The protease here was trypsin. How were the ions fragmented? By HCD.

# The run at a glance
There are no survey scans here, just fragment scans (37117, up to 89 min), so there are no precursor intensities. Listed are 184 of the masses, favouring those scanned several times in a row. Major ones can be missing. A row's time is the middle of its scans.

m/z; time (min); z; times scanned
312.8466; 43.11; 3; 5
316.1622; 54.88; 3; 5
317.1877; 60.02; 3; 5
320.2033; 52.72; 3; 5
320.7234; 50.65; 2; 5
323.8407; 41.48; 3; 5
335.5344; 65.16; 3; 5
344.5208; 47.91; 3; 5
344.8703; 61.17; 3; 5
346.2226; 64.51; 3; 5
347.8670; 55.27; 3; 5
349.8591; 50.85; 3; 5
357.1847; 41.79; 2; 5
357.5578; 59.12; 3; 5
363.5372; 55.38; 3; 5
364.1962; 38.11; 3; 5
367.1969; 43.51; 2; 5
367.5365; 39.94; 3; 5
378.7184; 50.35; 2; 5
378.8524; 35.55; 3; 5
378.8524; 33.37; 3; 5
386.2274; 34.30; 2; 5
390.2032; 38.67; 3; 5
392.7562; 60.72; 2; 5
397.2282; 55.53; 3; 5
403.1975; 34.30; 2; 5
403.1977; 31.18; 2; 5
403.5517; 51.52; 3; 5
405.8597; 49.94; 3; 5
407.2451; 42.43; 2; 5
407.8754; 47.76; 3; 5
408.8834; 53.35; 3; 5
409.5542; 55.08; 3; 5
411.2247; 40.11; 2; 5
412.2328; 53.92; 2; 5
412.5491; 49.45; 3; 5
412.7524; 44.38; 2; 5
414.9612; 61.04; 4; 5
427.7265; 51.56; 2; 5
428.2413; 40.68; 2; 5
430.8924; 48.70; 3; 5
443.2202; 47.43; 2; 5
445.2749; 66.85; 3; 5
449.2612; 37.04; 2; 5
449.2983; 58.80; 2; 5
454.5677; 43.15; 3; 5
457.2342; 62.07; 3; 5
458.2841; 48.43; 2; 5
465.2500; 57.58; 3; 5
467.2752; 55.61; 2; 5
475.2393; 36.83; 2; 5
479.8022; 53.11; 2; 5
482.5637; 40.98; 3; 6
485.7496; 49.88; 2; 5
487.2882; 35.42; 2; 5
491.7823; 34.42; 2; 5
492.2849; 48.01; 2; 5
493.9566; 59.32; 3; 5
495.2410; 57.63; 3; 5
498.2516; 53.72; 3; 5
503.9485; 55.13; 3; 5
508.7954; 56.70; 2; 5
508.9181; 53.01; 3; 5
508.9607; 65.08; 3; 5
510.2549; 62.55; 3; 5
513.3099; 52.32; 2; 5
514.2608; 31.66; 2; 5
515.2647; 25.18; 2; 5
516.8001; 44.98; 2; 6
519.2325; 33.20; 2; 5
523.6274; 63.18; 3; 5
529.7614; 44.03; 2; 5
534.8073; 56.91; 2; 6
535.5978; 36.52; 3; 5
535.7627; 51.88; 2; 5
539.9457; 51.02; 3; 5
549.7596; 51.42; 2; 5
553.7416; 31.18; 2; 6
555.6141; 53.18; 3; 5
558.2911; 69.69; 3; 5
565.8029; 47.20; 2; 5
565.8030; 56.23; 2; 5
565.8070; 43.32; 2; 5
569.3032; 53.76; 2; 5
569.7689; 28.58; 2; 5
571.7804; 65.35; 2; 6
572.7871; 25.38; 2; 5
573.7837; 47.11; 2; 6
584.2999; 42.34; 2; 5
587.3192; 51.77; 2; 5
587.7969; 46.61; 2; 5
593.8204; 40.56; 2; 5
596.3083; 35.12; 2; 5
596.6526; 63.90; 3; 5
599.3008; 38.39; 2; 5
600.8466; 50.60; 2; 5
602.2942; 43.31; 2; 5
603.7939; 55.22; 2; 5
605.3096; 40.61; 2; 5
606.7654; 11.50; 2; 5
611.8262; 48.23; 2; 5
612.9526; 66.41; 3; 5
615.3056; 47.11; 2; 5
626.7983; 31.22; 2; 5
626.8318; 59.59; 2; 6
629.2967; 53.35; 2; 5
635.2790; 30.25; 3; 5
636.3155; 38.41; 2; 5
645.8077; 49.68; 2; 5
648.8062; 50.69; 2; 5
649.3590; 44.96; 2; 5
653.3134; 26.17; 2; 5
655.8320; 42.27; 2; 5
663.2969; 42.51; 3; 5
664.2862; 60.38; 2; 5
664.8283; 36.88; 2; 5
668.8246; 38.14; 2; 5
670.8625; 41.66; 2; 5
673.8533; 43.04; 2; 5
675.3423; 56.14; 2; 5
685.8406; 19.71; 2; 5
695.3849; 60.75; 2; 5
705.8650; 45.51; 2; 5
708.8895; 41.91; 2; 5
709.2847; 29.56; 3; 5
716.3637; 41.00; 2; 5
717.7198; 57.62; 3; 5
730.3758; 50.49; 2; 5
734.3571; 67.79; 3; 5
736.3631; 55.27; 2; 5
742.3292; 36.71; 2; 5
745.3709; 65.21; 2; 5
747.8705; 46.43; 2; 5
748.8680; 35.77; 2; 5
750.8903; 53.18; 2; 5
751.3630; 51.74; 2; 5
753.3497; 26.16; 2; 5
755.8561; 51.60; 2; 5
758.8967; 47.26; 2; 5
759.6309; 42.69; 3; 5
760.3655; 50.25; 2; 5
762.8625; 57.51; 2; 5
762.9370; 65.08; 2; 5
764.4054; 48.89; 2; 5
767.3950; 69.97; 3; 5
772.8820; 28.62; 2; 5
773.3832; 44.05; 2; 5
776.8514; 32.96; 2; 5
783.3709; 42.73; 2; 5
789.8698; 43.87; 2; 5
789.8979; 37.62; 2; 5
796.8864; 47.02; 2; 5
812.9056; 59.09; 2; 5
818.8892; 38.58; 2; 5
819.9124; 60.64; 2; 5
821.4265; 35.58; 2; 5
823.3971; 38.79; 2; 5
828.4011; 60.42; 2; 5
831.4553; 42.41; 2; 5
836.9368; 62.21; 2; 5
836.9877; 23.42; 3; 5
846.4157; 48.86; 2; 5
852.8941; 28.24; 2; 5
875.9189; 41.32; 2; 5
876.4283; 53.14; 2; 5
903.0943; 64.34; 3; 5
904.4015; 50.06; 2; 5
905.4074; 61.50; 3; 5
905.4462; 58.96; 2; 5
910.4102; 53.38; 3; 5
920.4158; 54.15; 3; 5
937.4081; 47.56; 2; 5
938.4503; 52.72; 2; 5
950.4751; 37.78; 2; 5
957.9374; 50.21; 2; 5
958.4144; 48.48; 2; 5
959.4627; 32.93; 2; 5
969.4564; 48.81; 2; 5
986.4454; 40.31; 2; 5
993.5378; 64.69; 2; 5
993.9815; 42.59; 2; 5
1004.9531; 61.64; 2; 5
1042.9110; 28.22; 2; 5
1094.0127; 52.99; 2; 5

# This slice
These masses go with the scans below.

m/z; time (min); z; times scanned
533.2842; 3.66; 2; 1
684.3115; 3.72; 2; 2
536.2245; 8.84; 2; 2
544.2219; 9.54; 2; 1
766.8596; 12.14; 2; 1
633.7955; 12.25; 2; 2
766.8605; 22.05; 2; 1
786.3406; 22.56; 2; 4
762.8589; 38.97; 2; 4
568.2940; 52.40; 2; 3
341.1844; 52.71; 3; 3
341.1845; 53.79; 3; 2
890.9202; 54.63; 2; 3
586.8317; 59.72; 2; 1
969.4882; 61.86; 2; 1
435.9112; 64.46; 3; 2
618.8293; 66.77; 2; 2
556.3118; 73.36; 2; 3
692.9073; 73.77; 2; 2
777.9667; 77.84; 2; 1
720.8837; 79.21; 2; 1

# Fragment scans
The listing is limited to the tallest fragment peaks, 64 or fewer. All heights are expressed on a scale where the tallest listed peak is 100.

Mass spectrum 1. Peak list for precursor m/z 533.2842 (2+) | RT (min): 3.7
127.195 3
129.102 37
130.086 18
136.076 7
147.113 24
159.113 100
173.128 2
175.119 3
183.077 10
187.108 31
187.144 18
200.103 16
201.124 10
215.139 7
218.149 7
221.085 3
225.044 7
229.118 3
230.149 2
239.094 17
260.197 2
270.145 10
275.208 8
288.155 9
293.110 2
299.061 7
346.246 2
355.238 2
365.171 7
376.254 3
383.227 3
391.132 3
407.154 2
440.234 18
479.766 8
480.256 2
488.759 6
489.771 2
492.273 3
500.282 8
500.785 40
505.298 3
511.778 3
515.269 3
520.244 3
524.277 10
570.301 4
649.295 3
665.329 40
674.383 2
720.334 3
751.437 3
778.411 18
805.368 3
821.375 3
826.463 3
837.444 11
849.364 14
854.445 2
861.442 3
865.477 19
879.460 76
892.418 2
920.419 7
Candidate: SVTIC(cam)ETKK, probability 99%
Ion assignments: 129.102 (y1-H2O); 130.086 (y1-NH3); 147.113 (y1); 159.113 (a2); 173.128 (int(VT-CO)); 187.108 (b2); 187.144 (int(TI-CO)); 201.124 (int(VT)); 215.139 (int(TI)); 230.149 (int(TK)); 270.145 (b3-H2O); 275.208 (y2); 288.155 (b3); 376.254 (y3); 383.227 (b4-H2O); 440.234 (y7^2+); 489.771 (y8^2+); 505.298 (y4); 524.277 (precursor-H2O^2+); 665.329 (y5); 778.411 (y6); 861.442 (y7-H2O); 879.460 (y7)

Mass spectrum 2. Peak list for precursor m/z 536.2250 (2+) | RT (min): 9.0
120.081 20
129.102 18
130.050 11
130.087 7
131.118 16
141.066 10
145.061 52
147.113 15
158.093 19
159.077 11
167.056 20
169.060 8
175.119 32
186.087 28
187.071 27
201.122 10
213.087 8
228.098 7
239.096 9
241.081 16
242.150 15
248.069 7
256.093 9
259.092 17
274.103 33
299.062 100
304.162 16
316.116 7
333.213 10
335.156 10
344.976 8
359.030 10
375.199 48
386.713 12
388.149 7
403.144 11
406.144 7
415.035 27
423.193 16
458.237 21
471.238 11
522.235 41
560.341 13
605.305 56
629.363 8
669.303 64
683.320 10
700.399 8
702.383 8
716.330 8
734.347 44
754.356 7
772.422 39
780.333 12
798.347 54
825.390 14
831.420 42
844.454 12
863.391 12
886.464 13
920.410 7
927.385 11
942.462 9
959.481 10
Candidate: SGEEFM(ox)AER, probability 99%
Ion assignments: 120.081 (imm F); 145.061 (b2); 158.093 (y1-NH3); 175.119 (y1); 256.093 (b3-H2O); 274.103 (b3); 304.162 (y2); 316.116 (int(GEE)); 335.156 (y5^2+); 375.199 (y3); 403.144 (b4); 458.237 (y4-CH4SO); 522.235 (y4); 605.305 (y5-CH4SO); 669.303 (y5); 734.347 (y6-CH4SO); 780.333 (y6-H2O); 798.347 (y6); 863.391 (y7-CH4SO); 920.410 (y8-CH4SO); 927.385 (y7)

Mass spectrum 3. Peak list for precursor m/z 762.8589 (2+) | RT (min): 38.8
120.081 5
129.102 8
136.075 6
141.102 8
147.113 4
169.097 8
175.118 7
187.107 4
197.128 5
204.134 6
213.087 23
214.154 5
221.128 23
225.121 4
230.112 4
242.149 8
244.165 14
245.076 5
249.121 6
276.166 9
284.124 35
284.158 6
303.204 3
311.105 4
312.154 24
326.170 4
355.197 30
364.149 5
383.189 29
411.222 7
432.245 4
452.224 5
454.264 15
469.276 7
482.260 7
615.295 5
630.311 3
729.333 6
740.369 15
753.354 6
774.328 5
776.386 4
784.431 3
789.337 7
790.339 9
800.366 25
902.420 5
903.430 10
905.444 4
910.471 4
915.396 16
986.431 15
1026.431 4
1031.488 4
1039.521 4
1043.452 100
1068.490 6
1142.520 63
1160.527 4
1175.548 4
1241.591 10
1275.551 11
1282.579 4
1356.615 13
Candidate: QLENC(cam)NYAVEVGK as its M+1 isotope, probability 50%; alternatively QLEN(deam)C(cam)NYAVEVGK, probability 5%
The extra dalton could be deamidation or an isotope peak.
Ion assignments under the best match: 129.102 (y1-H2O); 136.075 (imm Y); 147.113 (y1); 187.107 (y2-NH3); 204.134 (y2); 214.154 (a2); 225.121 (b2-NH3); 242.149 (b2); 303.204 (y3); 432.245 (y4); 753.354 (precursor-H2O^2+); 1282.579 (y11)

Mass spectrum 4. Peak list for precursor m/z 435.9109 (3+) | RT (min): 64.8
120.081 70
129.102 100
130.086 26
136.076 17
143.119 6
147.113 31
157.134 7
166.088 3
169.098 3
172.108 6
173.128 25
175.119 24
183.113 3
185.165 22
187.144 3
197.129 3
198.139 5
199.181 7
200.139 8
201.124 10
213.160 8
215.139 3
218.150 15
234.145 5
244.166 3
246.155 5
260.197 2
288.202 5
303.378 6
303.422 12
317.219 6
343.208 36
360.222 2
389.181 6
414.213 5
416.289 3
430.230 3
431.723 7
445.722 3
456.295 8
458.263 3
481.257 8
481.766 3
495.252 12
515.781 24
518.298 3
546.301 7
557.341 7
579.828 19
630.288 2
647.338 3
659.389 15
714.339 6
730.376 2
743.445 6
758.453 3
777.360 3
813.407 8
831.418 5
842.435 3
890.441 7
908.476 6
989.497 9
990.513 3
Candidate: FKDRDDIVVAK, probability 99%
Ion assignments: 120.081 (imm F); 129.102 (y1-H2O); 130.086 (y1-NH3); 147.113 (y1); 200.139 (y2-H2O); 201.124 (y2-NH3); 218.150 (y2); 317.219 (y3); 389.181 (b6^2+); 416.289 (y4); 430.230 (precursor-NH3^3+); 445.722 (b7^2+); 458.263 (y8^2+); 495.252 (b8^2+); 515.781 (y9^2+); 579.828 (y10^2+); 777.360 (b6); 890.441 (b7); 989.497 (b8)

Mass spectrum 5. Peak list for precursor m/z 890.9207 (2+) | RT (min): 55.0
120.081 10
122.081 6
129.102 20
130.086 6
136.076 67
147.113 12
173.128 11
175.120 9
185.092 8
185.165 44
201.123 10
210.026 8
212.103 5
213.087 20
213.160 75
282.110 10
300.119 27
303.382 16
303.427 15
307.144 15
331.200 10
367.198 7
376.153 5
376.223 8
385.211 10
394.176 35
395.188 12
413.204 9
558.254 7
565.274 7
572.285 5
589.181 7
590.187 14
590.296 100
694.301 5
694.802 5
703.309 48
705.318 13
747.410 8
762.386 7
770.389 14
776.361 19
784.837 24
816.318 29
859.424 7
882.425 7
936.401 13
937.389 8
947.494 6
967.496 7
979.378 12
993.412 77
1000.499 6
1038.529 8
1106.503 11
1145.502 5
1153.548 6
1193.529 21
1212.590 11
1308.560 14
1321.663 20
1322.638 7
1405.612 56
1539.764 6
Candidate: VLYPDSIGC(cam)ADPVSC(cam)K, probability 99%
Ion assignments: 129.102 (y1-H2O); 130.086 (y1-NH3); 136.076 (imm Y); 147.113 (y1); 173.128 (int(SI-CO)); 185.092 (int(PD-CO)); 185.165 (a2); 201.123 (int(SI)); 213.087 (int(PD)); 213.160 (b2); 282.110 (int(PDS-H2O)); 300.119 (int(PDS)); 307.144 (y2); 376.153 (int(YPD)); 376.223 (b3); 394.176 (y3); 413.204 (int(PDSI)); 572.285 (y5-H2O); 590.296 (y5); 694.301 (y13-H2O^2+); 694.802 (y13-NH3^2+); 703.309 (y13^2+); 705.318 (y6); 776.361 (y7); 784.837 (y14^2+); 936.401 (y8); 993.412 (y9); 1106.503 (y10); 1193.529 (y11); 1308.560 (y12); 1405.612 (y13)

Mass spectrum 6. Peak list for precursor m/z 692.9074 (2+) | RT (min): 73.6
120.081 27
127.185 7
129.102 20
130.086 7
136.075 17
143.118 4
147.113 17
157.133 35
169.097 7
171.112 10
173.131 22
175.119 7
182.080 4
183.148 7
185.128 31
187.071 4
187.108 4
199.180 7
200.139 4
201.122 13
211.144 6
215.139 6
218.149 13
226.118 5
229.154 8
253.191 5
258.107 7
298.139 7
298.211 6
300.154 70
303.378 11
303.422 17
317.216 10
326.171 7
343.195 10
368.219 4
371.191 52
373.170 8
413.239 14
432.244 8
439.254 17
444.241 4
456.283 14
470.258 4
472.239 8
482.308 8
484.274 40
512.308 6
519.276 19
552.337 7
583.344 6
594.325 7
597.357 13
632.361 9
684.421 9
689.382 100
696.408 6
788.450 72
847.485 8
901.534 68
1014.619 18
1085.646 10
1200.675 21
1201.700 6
Candidate: ALDALLVGLSDVAK, probability 99%
Ion assignments: 129.102 (y1-H2O); 130.086 (y1-NH3); 143.118 (int(GL-CO)); 147.113 (y1); 157.133 (a2); 171.112 (int(GL)); 185.128 (b2); 187.071 (int(DA)); 200.139 (y2-H2O); 201.122 (y2-NH3); 218.149 (y2); 298.211 (int(ALL)); 300.154 (b3); 317.216 (y3); 343.195 (a4); 371.191 (b4); 373.170 (int(GLSD)); 413.239 (int(LDAL)); 432.244 (y4); 456.283 (a5); 484.274 (b5); 519.276 (y5); 597.357 (b6); 632.361 (y6); 689.382 (y7); 788.450 (y8); 901.534 (y9); 1014.619 (y10); 1085.646 (y11); 1200.675 (y12)

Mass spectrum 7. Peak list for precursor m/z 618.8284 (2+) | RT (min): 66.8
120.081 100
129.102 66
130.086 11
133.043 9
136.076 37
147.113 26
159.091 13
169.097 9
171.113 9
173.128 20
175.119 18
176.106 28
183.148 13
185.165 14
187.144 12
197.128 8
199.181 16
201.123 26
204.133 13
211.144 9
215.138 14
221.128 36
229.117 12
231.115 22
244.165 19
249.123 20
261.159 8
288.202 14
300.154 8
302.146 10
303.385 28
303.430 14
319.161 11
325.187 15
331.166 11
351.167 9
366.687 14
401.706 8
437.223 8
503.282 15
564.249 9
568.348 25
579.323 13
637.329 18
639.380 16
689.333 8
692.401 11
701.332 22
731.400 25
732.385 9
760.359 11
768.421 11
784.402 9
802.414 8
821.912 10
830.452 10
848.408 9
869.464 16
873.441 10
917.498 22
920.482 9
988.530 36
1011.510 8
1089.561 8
Candidate: not identified

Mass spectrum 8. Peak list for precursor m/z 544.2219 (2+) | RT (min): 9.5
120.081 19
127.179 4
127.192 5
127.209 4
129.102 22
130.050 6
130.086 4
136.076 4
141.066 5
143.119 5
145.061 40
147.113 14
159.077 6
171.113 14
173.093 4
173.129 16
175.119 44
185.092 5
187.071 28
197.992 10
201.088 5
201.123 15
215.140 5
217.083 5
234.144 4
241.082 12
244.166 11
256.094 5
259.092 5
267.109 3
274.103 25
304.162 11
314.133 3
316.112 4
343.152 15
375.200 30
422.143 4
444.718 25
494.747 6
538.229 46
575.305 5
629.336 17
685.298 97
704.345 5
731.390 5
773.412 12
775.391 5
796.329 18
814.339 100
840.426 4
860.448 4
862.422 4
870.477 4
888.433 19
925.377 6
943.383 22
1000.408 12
Relative to scan 2, this peptide measures about 15.99 Da heavier. The peaks in common include that scan's b2, b3, y1, y2 and y3. Shifted by that mass, divided by the ion's charge: that scan's y4 to 538.229, y5 to 685.298, y5^2+ to 343.152, y6 to 814.339, y7 to 943.383.
Candidate: SGEEFM(diox)AER, probability 90%
Ion assignments: 120.081 (imm F); 145.061 (b2); 159.077 (int(GE-CO)); 173.093 (int(AE-CO)); 175.119 (y1); 187.071 (int(GE)); 201.088 (int(AE)); 241.082 (int(EE-H2O)); 256.094 (b3-H2O); 259.092 (int(EE)); 274.103 (b3); 304.162 (y2); 316.112 (int(GEE)); 343.152 (y5^2+); 375.200 (y3); 538.229 (y4); 685.298 (y5); 796.329 (y6-H2O); 814.339 (y6); 925.377 (y7-H2O); 943.383 (y7); 1000.408 (y8)

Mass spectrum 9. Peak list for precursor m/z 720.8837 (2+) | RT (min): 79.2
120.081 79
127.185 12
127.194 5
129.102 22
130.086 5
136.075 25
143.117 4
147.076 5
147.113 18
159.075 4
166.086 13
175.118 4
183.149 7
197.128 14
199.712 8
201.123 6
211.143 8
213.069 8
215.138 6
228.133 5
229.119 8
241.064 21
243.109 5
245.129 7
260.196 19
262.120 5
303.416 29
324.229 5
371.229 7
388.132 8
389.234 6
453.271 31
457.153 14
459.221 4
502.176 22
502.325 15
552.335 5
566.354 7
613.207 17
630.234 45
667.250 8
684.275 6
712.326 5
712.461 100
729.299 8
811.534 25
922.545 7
Candidate: C(pyrocam)PFNQVPILEIK, probability 75%
Ion assignments: 120.081 (imm F); 129.102 (y1-H2O); 130.086 (y1-NH3); 147.113 (y1); 183.149 (int(PI-CO)); 197.128 (int(VP)); 211.143 (int(PI)); 213.069 (a2); 228.133 (int(QV)); 241.064 (b2); 243.109 (int(NQ)); 245.129 (int(PF)); 260.196 (y2); 262.120 (int(FN)); 324.229 (int(PIL)); 371.229 (y3-H2O); 388.132 (b3); 389.234 (y3); 453.271 (int(PILE)); 502.176 (b4); 502.325 (y4); 566.354 (int(PILEI)); 613.207 (b5-NH3); 630.234 (b5); 712.461 (y6); 729.299 (b6); 811.534 (y7)

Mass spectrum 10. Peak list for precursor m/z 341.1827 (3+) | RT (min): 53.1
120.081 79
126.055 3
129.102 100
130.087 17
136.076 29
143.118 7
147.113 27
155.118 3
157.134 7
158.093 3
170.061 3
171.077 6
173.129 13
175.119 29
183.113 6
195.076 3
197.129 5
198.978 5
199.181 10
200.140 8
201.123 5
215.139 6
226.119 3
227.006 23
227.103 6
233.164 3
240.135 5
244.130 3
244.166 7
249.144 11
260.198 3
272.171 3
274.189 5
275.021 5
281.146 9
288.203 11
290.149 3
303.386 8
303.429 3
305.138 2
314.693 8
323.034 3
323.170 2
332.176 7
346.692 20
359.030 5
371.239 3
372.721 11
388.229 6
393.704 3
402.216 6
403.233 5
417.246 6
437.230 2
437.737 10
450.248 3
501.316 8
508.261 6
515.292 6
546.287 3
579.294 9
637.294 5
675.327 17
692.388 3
Candidate: FAKEEELR, probability 90%
Ion assignments: 120.081 (imm F); 158.093 (y1-NH3); 175.119 (y1); 288.203 (y2); 393.704 (y6-NH3^2+); 402.216 (y6^2+); 417.246 (y3); 437.737 (y7^2+); 546.287 (y4); 675.327 (y5)

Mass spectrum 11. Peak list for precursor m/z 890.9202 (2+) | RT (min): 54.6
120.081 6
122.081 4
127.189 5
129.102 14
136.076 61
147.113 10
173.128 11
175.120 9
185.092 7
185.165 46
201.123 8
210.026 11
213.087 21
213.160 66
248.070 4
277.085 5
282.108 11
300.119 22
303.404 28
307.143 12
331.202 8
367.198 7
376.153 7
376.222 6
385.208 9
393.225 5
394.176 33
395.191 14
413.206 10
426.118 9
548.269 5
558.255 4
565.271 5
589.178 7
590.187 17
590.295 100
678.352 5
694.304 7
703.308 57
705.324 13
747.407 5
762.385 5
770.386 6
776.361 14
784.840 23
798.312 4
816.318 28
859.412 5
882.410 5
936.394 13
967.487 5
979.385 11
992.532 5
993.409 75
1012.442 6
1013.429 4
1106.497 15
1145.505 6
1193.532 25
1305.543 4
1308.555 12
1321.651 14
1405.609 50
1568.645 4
Same precursor as scan 5 and at about the same time. Shared peaks include scan 5's y8, y9, y10, y11, y12, y13, y13^2+ and y14^2+.
Candidate: VLYPDSIGC(cam)ADPVSC(cam)K, probability 99%
Ion assignments: 129.102 (y1-H2O); 136.076 (imm Y); 147.113 (y1); 173.128 (int(SI-CO)); 185.092 (int(PD-CO)); 185.165 (a2); 201.123 (int(SI)); 213.087 (int(PD)); 213.160 (b2); 248.070 (int(SC(cam))); 282.108 (int(PDS-H2O)); 300.119 (int(PDS)); 307.143 (y2); 376.153 (int(YPD)); 376.222 (b3); 394.176 (y3); 413.206 (int(PDSI)); 590.295 (y5); 694.304 (y13-H2O^2+); 703.308 (y13^2+); 705.324 (y6); 776.361 (y7); 784.840 (y14^2+); 882.410 (precursor-NH3^2+); 936.394 (y8); 993.409 (y9); 1106.497 (y10); 1193.532 (y11); 1308.555 (y12); 1405.609 (y13)

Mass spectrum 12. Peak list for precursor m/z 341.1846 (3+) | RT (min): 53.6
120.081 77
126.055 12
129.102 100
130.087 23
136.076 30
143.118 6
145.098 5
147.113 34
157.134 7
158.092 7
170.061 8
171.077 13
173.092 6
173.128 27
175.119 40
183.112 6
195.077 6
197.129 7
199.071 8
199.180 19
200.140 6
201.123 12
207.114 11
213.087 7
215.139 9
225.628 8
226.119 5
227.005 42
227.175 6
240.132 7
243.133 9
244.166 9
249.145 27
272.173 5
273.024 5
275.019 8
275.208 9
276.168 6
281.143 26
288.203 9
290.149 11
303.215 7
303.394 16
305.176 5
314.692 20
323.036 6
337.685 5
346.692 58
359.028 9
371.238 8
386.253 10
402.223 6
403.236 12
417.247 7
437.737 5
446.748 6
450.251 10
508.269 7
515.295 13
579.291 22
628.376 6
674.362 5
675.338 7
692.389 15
Candidate: ESLLEM(ox)KR, probability 99%
Ion assignments: 158.092 (y1-NH3); 175.119 (y1); 199.071 (b2-H2O); 225.628 (y3^2+); 281.143 (y4-H2O^2+); 290.149 (y4^2+); 303.215 (y2); 314.692 (y5-CH4SO^2+); 337.685 (y5-H2O^2+); 346.692 (y5^2+); 386.253 (y3-CH4SO); 403.236 (y6^2+); 446.748 (y7^2+); 450.251 (y3); 515.295 (y4-CH4SO); 579.291 (y4); 628.376 (y5-CH4SO); 674.362 (y5-H2O)

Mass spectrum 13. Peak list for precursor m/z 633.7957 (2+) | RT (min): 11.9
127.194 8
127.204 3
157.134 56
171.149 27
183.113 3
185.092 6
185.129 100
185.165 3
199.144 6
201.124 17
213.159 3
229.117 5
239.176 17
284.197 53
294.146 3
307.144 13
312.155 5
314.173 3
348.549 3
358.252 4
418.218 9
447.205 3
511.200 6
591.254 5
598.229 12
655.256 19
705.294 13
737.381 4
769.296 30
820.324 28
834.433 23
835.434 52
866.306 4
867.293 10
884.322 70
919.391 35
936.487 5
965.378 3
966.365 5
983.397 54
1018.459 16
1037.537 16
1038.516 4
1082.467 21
Candidate: ALVVDNGSGM(ox)C(cam)K, probability 70%; alternatively AIVVDNGSGM(ox)C(cam)K, probability 30%
Mass alone cannot separate the I and L versions.
Ion assignments under the best match: 157.134 (a2); 171.149 (int(VV-CO)); 185.129 (b2); 185.165 (int(LV-CO)); 199.144 (int(VV)); 213.159 (int(LV)); 284.197 (b3); 307.144 (y2); 314.173 (int(VVD)); 447.205 (y4-CH4SO); 511.200 (y4); 591.254 (y6-CH4SO); 598.229 (y5); 655.256 (y6); 705.294 (y7-CH4SO); 769.296 (y7); 820.324 (y8-CH4SO); 866.306 (y8-H2O); 867.293 (y8-NH3); 884.322 (y8); 919.391 (y9-CH4SO); 965.378 (y9-H2O); 966.365 (y9-NH3); 983.397 (y9); 1018.459 (y10-CH4SO); 1082.467 (y10)

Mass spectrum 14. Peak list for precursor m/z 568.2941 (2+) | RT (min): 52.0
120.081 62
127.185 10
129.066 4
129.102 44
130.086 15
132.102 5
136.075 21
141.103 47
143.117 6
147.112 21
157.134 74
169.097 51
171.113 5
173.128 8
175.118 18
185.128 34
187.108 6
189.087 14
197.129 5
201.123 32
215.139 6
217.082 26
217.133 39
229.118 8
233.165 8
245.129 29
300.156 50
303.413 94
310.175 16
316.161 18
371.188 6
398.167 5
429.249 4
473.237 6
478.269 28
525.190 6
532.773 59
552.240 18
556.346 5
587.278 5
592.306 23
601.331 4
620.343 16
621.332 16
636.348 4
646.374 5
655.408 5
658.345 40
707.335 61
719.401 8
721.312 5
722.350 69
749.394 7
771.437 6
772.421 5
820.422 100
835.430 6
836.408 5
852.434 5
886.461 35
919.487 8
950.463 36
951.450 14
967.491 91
Candidate: APFIDNPAYK, probability 99%
Ion assignments: 120.081 (imm F); 129.102 (y1-H2O); 130.086 (y1-NH3); 136.075 (imm Y); 141.103 (a2); 147.112 (y1); 169.097 (b2); 201.123 (int(ID-CO)); 217.133 (int(PF-CO)); 229.118 (int(ID)); 245.129 (int(PF)); 310.175 (y2); 316.161 (b3); 398.167 (int(DNPA)); 429.249 (b4); 473.237 (int(PFID)); 478.269 (y4); 532.773 (y9^2+); 587.278 (int(PFIDN)); 592.306 (y5); 707.335 (y6); 820.422 (y7); 950.463 (y8-NH3); 967.491 (y8)

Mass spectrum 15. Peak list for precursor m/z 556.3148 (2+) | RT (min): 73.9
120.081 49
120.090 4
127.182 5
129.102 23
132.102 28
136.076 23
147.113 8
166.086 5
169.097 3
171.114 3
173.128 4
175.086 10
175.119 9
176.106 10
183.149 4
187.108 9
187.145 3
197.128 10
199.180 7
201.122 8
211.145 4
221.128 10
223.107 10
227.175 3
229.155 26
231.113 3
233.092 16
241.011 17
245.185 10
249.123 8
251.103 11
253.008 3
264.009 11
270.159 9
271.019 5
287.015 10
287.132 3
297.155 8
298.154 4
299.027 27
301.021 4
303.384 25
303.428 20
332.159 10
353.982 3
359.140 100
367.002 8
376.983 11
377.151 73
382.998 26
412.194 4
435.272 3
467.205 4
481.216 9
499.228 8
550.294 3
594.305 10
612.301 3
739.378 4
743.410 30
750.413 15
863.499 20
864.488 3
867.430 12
Candidate: FTLSLDLFR, probability 65%
Ion assignments: 120.081 (imm F); 175.119 (y1); 221.128 (a2); 231.113 (b2-H2O); 249.123 (b2); 435.272 (y3); 550.294 (y4); 750.413 (y6); 863.499 (y7)

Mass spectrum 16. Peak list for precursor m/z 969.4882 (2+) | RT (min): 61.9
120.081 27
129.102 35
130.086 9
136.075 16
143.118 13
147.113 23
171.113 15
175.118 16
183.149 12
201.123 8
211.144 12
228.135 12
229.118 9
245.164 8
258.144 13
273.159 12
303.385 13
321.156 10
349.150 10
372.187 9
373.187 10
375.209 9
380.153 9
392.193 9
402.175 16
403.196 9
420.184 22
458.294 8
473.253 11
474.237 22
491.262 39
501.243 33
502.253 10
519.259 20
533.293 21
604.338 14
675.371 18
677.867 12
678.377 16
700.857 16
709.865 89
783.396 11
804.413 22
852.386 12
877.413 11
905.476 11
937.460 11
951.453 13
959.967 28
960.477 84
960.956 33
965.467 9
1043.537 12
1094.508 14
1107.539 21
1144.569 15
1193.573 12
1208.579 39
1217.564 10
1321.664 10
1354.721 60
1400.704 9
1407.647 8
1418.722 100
Candidate: unidentified

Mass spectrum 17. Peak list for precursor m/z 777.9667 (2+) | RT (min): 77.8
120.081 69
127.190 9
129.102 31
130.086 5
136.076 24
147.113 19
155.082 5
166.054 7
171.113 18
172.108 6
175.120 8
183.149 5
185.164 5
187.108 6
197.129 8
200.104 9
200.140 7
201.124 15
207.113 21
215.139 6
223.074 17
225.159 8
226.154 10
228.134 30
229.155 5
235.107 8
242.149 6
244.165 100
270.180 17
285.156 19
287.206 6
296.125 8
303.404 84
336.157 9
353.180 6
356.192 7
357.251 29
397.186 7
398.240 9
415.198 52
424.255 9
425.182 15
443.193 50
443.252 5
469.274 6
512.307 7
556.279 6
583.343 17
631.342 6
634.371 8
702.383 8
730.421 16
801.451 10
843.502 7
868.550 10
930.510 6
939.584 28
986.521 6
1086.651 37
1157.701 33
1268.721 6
Candidate: LGVQAFADALLVIPK, probability 99%
Ion assignments: 120.081 (imm F); 129.102 (y1-H2O); 130.086 (y1-NH3); 147.113 (y1); 171.113 (b2); 226.154 (y2-H2O); 244.165 (y2); 270.180 (b3); 285.156 (int(GVQ)); 356.192 (int(GVQA)); 357.251 (y3); 398.240 (b4); 469.274 (b5); 634.371 (y12-H2O^2+); 868.550 (y8); 939.584 (y9); 986.521 (b10); 1086.651 (y10); 1157.701 (y11); 1268.721 (y12-NH3)

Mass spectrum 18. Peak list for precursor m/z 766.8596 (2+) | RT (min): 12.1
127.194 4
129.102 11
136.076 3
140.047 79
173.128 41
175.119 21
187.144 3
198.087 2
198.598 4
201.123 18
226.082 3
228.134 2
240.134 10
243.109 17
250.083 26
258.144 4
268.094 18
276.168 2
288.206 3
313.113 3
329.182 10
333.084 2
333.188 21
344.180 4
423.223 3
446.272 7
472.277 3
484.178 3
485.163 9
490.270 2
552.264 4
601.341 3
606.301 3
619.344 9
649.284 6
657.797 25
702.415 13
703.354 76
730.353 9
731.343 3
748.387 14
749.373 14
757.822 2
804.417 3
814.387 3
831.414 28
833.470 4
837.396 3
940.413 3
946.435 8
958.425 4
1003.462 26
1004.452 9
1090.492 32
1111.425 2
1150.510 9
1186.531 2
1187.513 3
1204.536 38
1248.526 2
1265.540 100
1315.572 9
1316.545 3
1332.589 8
Candidate: TVQNSGDQPC(cam)LGTR, probability 99%
Ion assignments: 173.128 (a2); 175.119 (y1); 201.123 (b2); 228.134 (int(VQ)); 243.109 (int(QN)); 276.168 (y2); 329.182 (b3); 333.188 (y3); 446.272 (y4); 606.301 (y5); 657.797 (y12-H2O^2+); 703.354 (y6); 814.387 (y7-NH3); 831.414 (y7); 946.435 (y8); 1003.462 (y9); 1090.492 (y10); 1186.531 (y11-H2O); 1187.513 (y11-NH3); 1204.536 (y11); 1315.572 (y12-NH3); 1332.589 (y12)

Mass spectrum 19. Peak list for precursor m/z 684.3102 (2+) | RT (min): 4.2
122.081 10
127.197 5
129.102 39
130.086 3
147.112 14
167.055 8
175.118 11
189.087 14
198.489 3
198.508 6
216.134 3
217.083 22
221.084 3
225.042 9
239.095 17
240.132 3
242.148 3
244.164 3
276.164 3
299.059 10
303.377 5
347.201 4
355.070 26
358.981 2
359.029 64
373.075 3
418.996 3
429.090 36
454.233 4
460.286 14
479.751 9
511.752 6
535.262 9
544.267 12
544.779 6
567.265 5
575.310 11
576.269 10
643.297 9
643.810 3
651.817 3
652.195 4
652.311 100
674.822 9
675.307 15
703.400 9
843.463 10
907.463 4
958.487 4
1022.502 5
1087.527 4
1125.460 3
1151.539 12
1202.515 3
Candidate: SEEDGM(ox)KDLATR, probability 99%
Ion assignments: 175.118 (y1); 189.087 (a2); 217.083 (b2); 276.164 (y2); 347.201 (y3); 454.233 (y8^2+); 460.286 (y4); 479.751 (y9-CH4SO^2+); 511.752 (y9^2+); 544.267 (y10-CH4SO^2+); 567.265 (y10-H2O^2+); 575.310 (y5); 576.269 (y10^2+); 652.311 (precursor-CH4SO^2+); 675.307 (precursor-H2O^2+); 703.400 (y6); 843.463 (y8-CH4SO); 907.463 (y8); 958.487 (y9-CH4SO); 1022.502 (y9); 1087.527 (y10-CH4SO); 1151.539 (y10)

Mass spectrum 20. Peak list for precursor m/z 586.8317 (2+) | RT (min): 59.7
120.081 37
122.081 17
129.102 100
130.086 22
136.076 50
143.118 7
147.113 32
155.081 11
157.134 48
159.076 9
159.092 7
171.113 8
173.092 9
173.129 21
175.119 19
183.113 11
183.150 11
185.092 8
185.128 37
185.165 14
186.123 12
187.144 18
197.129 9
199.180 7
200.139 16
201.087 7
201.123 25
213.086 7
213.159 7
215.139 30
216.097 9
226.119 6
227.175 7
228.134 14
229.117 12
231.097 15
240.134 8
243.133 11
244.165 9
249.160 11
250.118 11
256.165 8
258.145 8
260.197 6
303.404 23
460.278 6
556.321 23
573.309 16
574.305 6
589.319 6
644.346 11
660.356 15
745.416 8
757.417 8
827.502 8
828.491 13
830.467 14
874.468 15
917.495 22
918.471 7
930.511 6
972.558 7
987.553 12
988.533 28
Candidate: ALASGLAEIAEK, probability 99%
Ion assignments: 129.102 (y1-H2O); 130.086 (y1-NH3); 147.113 (y1); 157.134 (a2); 185.128 (b2); 216.097 (int(ASG)); 256.165 (b3); 258.145 (y2-H2O); 460.278 (y4); 589.319 (y5); 660.356 (y6); 830.467 (y8); 917.495 (y9); 988.533 (y10)

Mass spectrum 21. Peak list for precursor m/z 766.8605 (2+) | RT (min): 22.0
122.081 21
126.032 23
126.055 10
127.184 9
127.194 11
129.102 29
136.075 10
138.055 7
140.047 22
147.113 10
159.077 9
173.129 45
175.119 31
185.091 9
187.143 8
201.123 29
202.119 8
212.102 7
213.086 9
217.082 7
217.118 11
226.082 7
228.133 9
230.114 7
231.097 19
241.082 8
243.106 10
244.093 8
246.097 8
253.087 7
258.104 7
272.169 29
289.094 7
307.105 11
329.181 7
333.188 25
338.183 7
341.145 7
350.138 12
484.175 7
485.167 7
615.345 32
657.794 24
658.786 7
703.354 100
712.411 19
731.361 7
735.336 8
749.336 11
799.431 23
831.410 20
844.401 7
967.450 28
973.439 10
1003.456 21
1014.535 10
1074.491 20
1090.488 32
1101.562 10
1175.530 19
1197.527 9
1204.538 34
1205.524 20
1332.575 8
Same precursor as scan 18, but 10 min later. Shared peaks include scan 18's y1, y3, y6, y7, y9, y10, y11 and y12.
Candidate: TVQNSGDQPC(cam)LGTR, probability 99%
Ion assignments: 173.129 (a2); 175.119 (y1); 201.123 (b2); 329.181 (b3); 333.188 (y3); 341.145 (int(DQP)); 657.794 (y12-H2O^2+); 703.354 (y6); 831.410 (y7); 1003.456 (y9); 1090.488 (y10); 1204.538 (y11); 1332.575 (y12)

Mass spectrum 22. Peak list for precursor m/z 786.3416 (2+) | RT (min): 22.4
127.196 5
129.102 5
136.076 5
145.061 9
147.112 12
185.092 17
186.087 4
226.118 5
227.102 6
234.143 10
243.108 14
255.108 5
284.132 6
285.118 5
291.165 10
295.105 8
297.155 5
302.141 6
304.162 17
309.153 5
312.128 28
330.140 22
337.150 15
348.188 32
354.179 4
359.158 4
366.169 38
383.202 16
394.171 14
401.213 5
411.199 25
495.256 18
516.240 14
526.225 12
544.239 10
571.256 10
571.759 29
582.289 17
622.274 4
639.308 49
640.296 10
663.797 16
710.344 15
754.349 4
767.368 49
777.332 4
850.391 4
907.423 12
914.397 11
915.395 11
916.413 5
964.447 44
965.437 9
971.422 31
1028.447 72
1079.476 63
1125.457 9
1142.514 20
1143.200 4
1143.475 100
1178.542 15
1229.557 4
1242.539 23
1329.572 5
Candidate: GGAGSVDGGM(ox)GAGSFGGSK, probability 99%
Ion assignments: 129.102 (y1-H2O); 145.061 (int(GS)); 147.112 (y1); 186.087 (b3); 234.143 (y2); 243.108 (b4); 291.165 (y3); 312.128 (b5-H2O); 330.140 (b5); 348.188 (y4); 359.158 (int(GSVD)); 411.199 (b6-H2O); 495.256 (y5); 516.240 (a7); 526.225 (b7-H2O); 544.239 (b7); 582.289 (y6); 622.274 (y7-NH3); 639.308 (y7); 710.344 (y8); 767.368 (y9); 777.332 (precursor-H2O^2+); 907.423 (y11-CH4SO); 914.397 (y10); 915.395 (y10 isotope); 964.447 (y12-CH4SO); 971.422 (y11); 1028.447 (y12); 1079.476 (y13-CH4SO); 1125.457 (y13-H2O); 1143.475 (y13); 1178.542 (y14-CH4SO); 1242.539 (y14); 1329.572 (y15)

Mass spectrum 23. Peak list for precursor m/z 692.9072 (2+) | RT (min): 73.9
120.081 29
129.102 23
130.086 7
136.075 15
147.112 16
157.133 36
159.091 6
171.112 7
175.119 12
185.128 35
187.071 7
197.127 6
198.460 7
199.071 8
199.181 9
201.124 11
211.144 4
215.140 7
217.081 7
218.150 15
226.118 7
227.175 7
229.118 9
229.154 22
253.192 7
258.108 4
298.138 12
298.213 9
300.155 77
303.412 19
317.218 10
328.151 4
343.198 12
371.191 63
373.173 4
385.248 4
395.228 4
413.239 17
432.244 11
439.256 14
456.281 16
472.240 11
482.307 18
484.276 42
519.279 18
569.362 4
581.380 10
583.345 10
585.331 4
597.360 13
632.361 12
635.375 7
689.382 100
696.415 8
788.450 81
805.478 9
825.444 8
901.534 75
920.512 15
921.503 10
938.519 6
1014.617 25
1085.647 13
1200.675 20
Same precursor as scan 6 and at about the same time. Recurring here: that scan's y5, y6, y7, y8, y9, y10, y11 and y12.
Candidate: ALDALLVGLSDVAK, probability 99%
Ion assignments: 129.102 (y1-H2O); 130.086 (y1-NH3); 147.112 (y1); 157.133 (a2); 171.112 (int(GL)); 185.128 (b2); 187.071 (int(DA)); 199.181 (int(LL-CO)); 201.124 (y2-NH3); 218.150 (y2); 227.175 (int(LL)); 229.118 (int(LD)); 298.213 (int(ALL)); 300.155 (b3); 317.218 (y3); 343.198 (a4); 371.191 (b4); 373.173 (int(GLSD)); 413.239 (int(LDAL)); 432.244 (y4); 456.281 (a5); 484.276 (b5); 519.279 (y5); 569.362 (a6); 597.360 (b6); 632.361 (y6); 689.382 (y7); 788.450 (y8); 901.534 (y9); 1014.617 (y10); 1085.647 (y11); 1200.675 (y12)

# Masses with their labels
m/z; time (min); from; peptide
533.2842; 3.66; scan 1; SVTIC(cam)ETKK
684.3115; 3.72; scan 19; SEEDGM(ox)KDLATR
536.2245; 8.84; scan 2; SGEEFM(ox)AER
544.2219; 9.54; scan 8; SGEEFM(diox)AER
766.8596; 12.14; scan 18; TVQNSGDQPC(cam)LGTR
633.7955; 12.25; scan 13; ALVVDNGSGM(ox)C(cam)K (I or L uncertain)
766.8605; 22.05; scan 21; TVQNSGDQPC(cam)LGTR
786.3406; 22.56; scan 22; GGAGSVDGGM(ox)GAGSFGGSK
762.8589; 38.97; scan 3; QLENC(cam)NYAVEVGK as its M+1 isotope (uncertain)
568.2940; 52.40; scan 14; APFIDNPAYK
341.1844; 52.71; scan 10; FAKEEELR
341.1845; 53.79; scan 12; ESLLEM(ox)KR
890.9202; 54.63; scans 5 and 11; VLYPDSIGC(cam)ADPVSC(cam)K
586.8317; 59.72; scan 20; ALASGLAEIAEK
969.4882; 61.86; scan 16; unknown
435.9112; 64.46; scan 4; FKDRDDIVVAK
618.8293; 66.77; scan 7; unknown
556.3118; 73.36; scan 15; FTLSLDLFR (uncertain)
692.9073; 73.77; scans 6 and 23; ALDALLVGLSDVAK
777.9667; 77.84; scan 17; LGVQAFADALLVIPK
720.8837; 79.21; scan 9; C(pyrocam)PFNQVPILEIK (uncertain)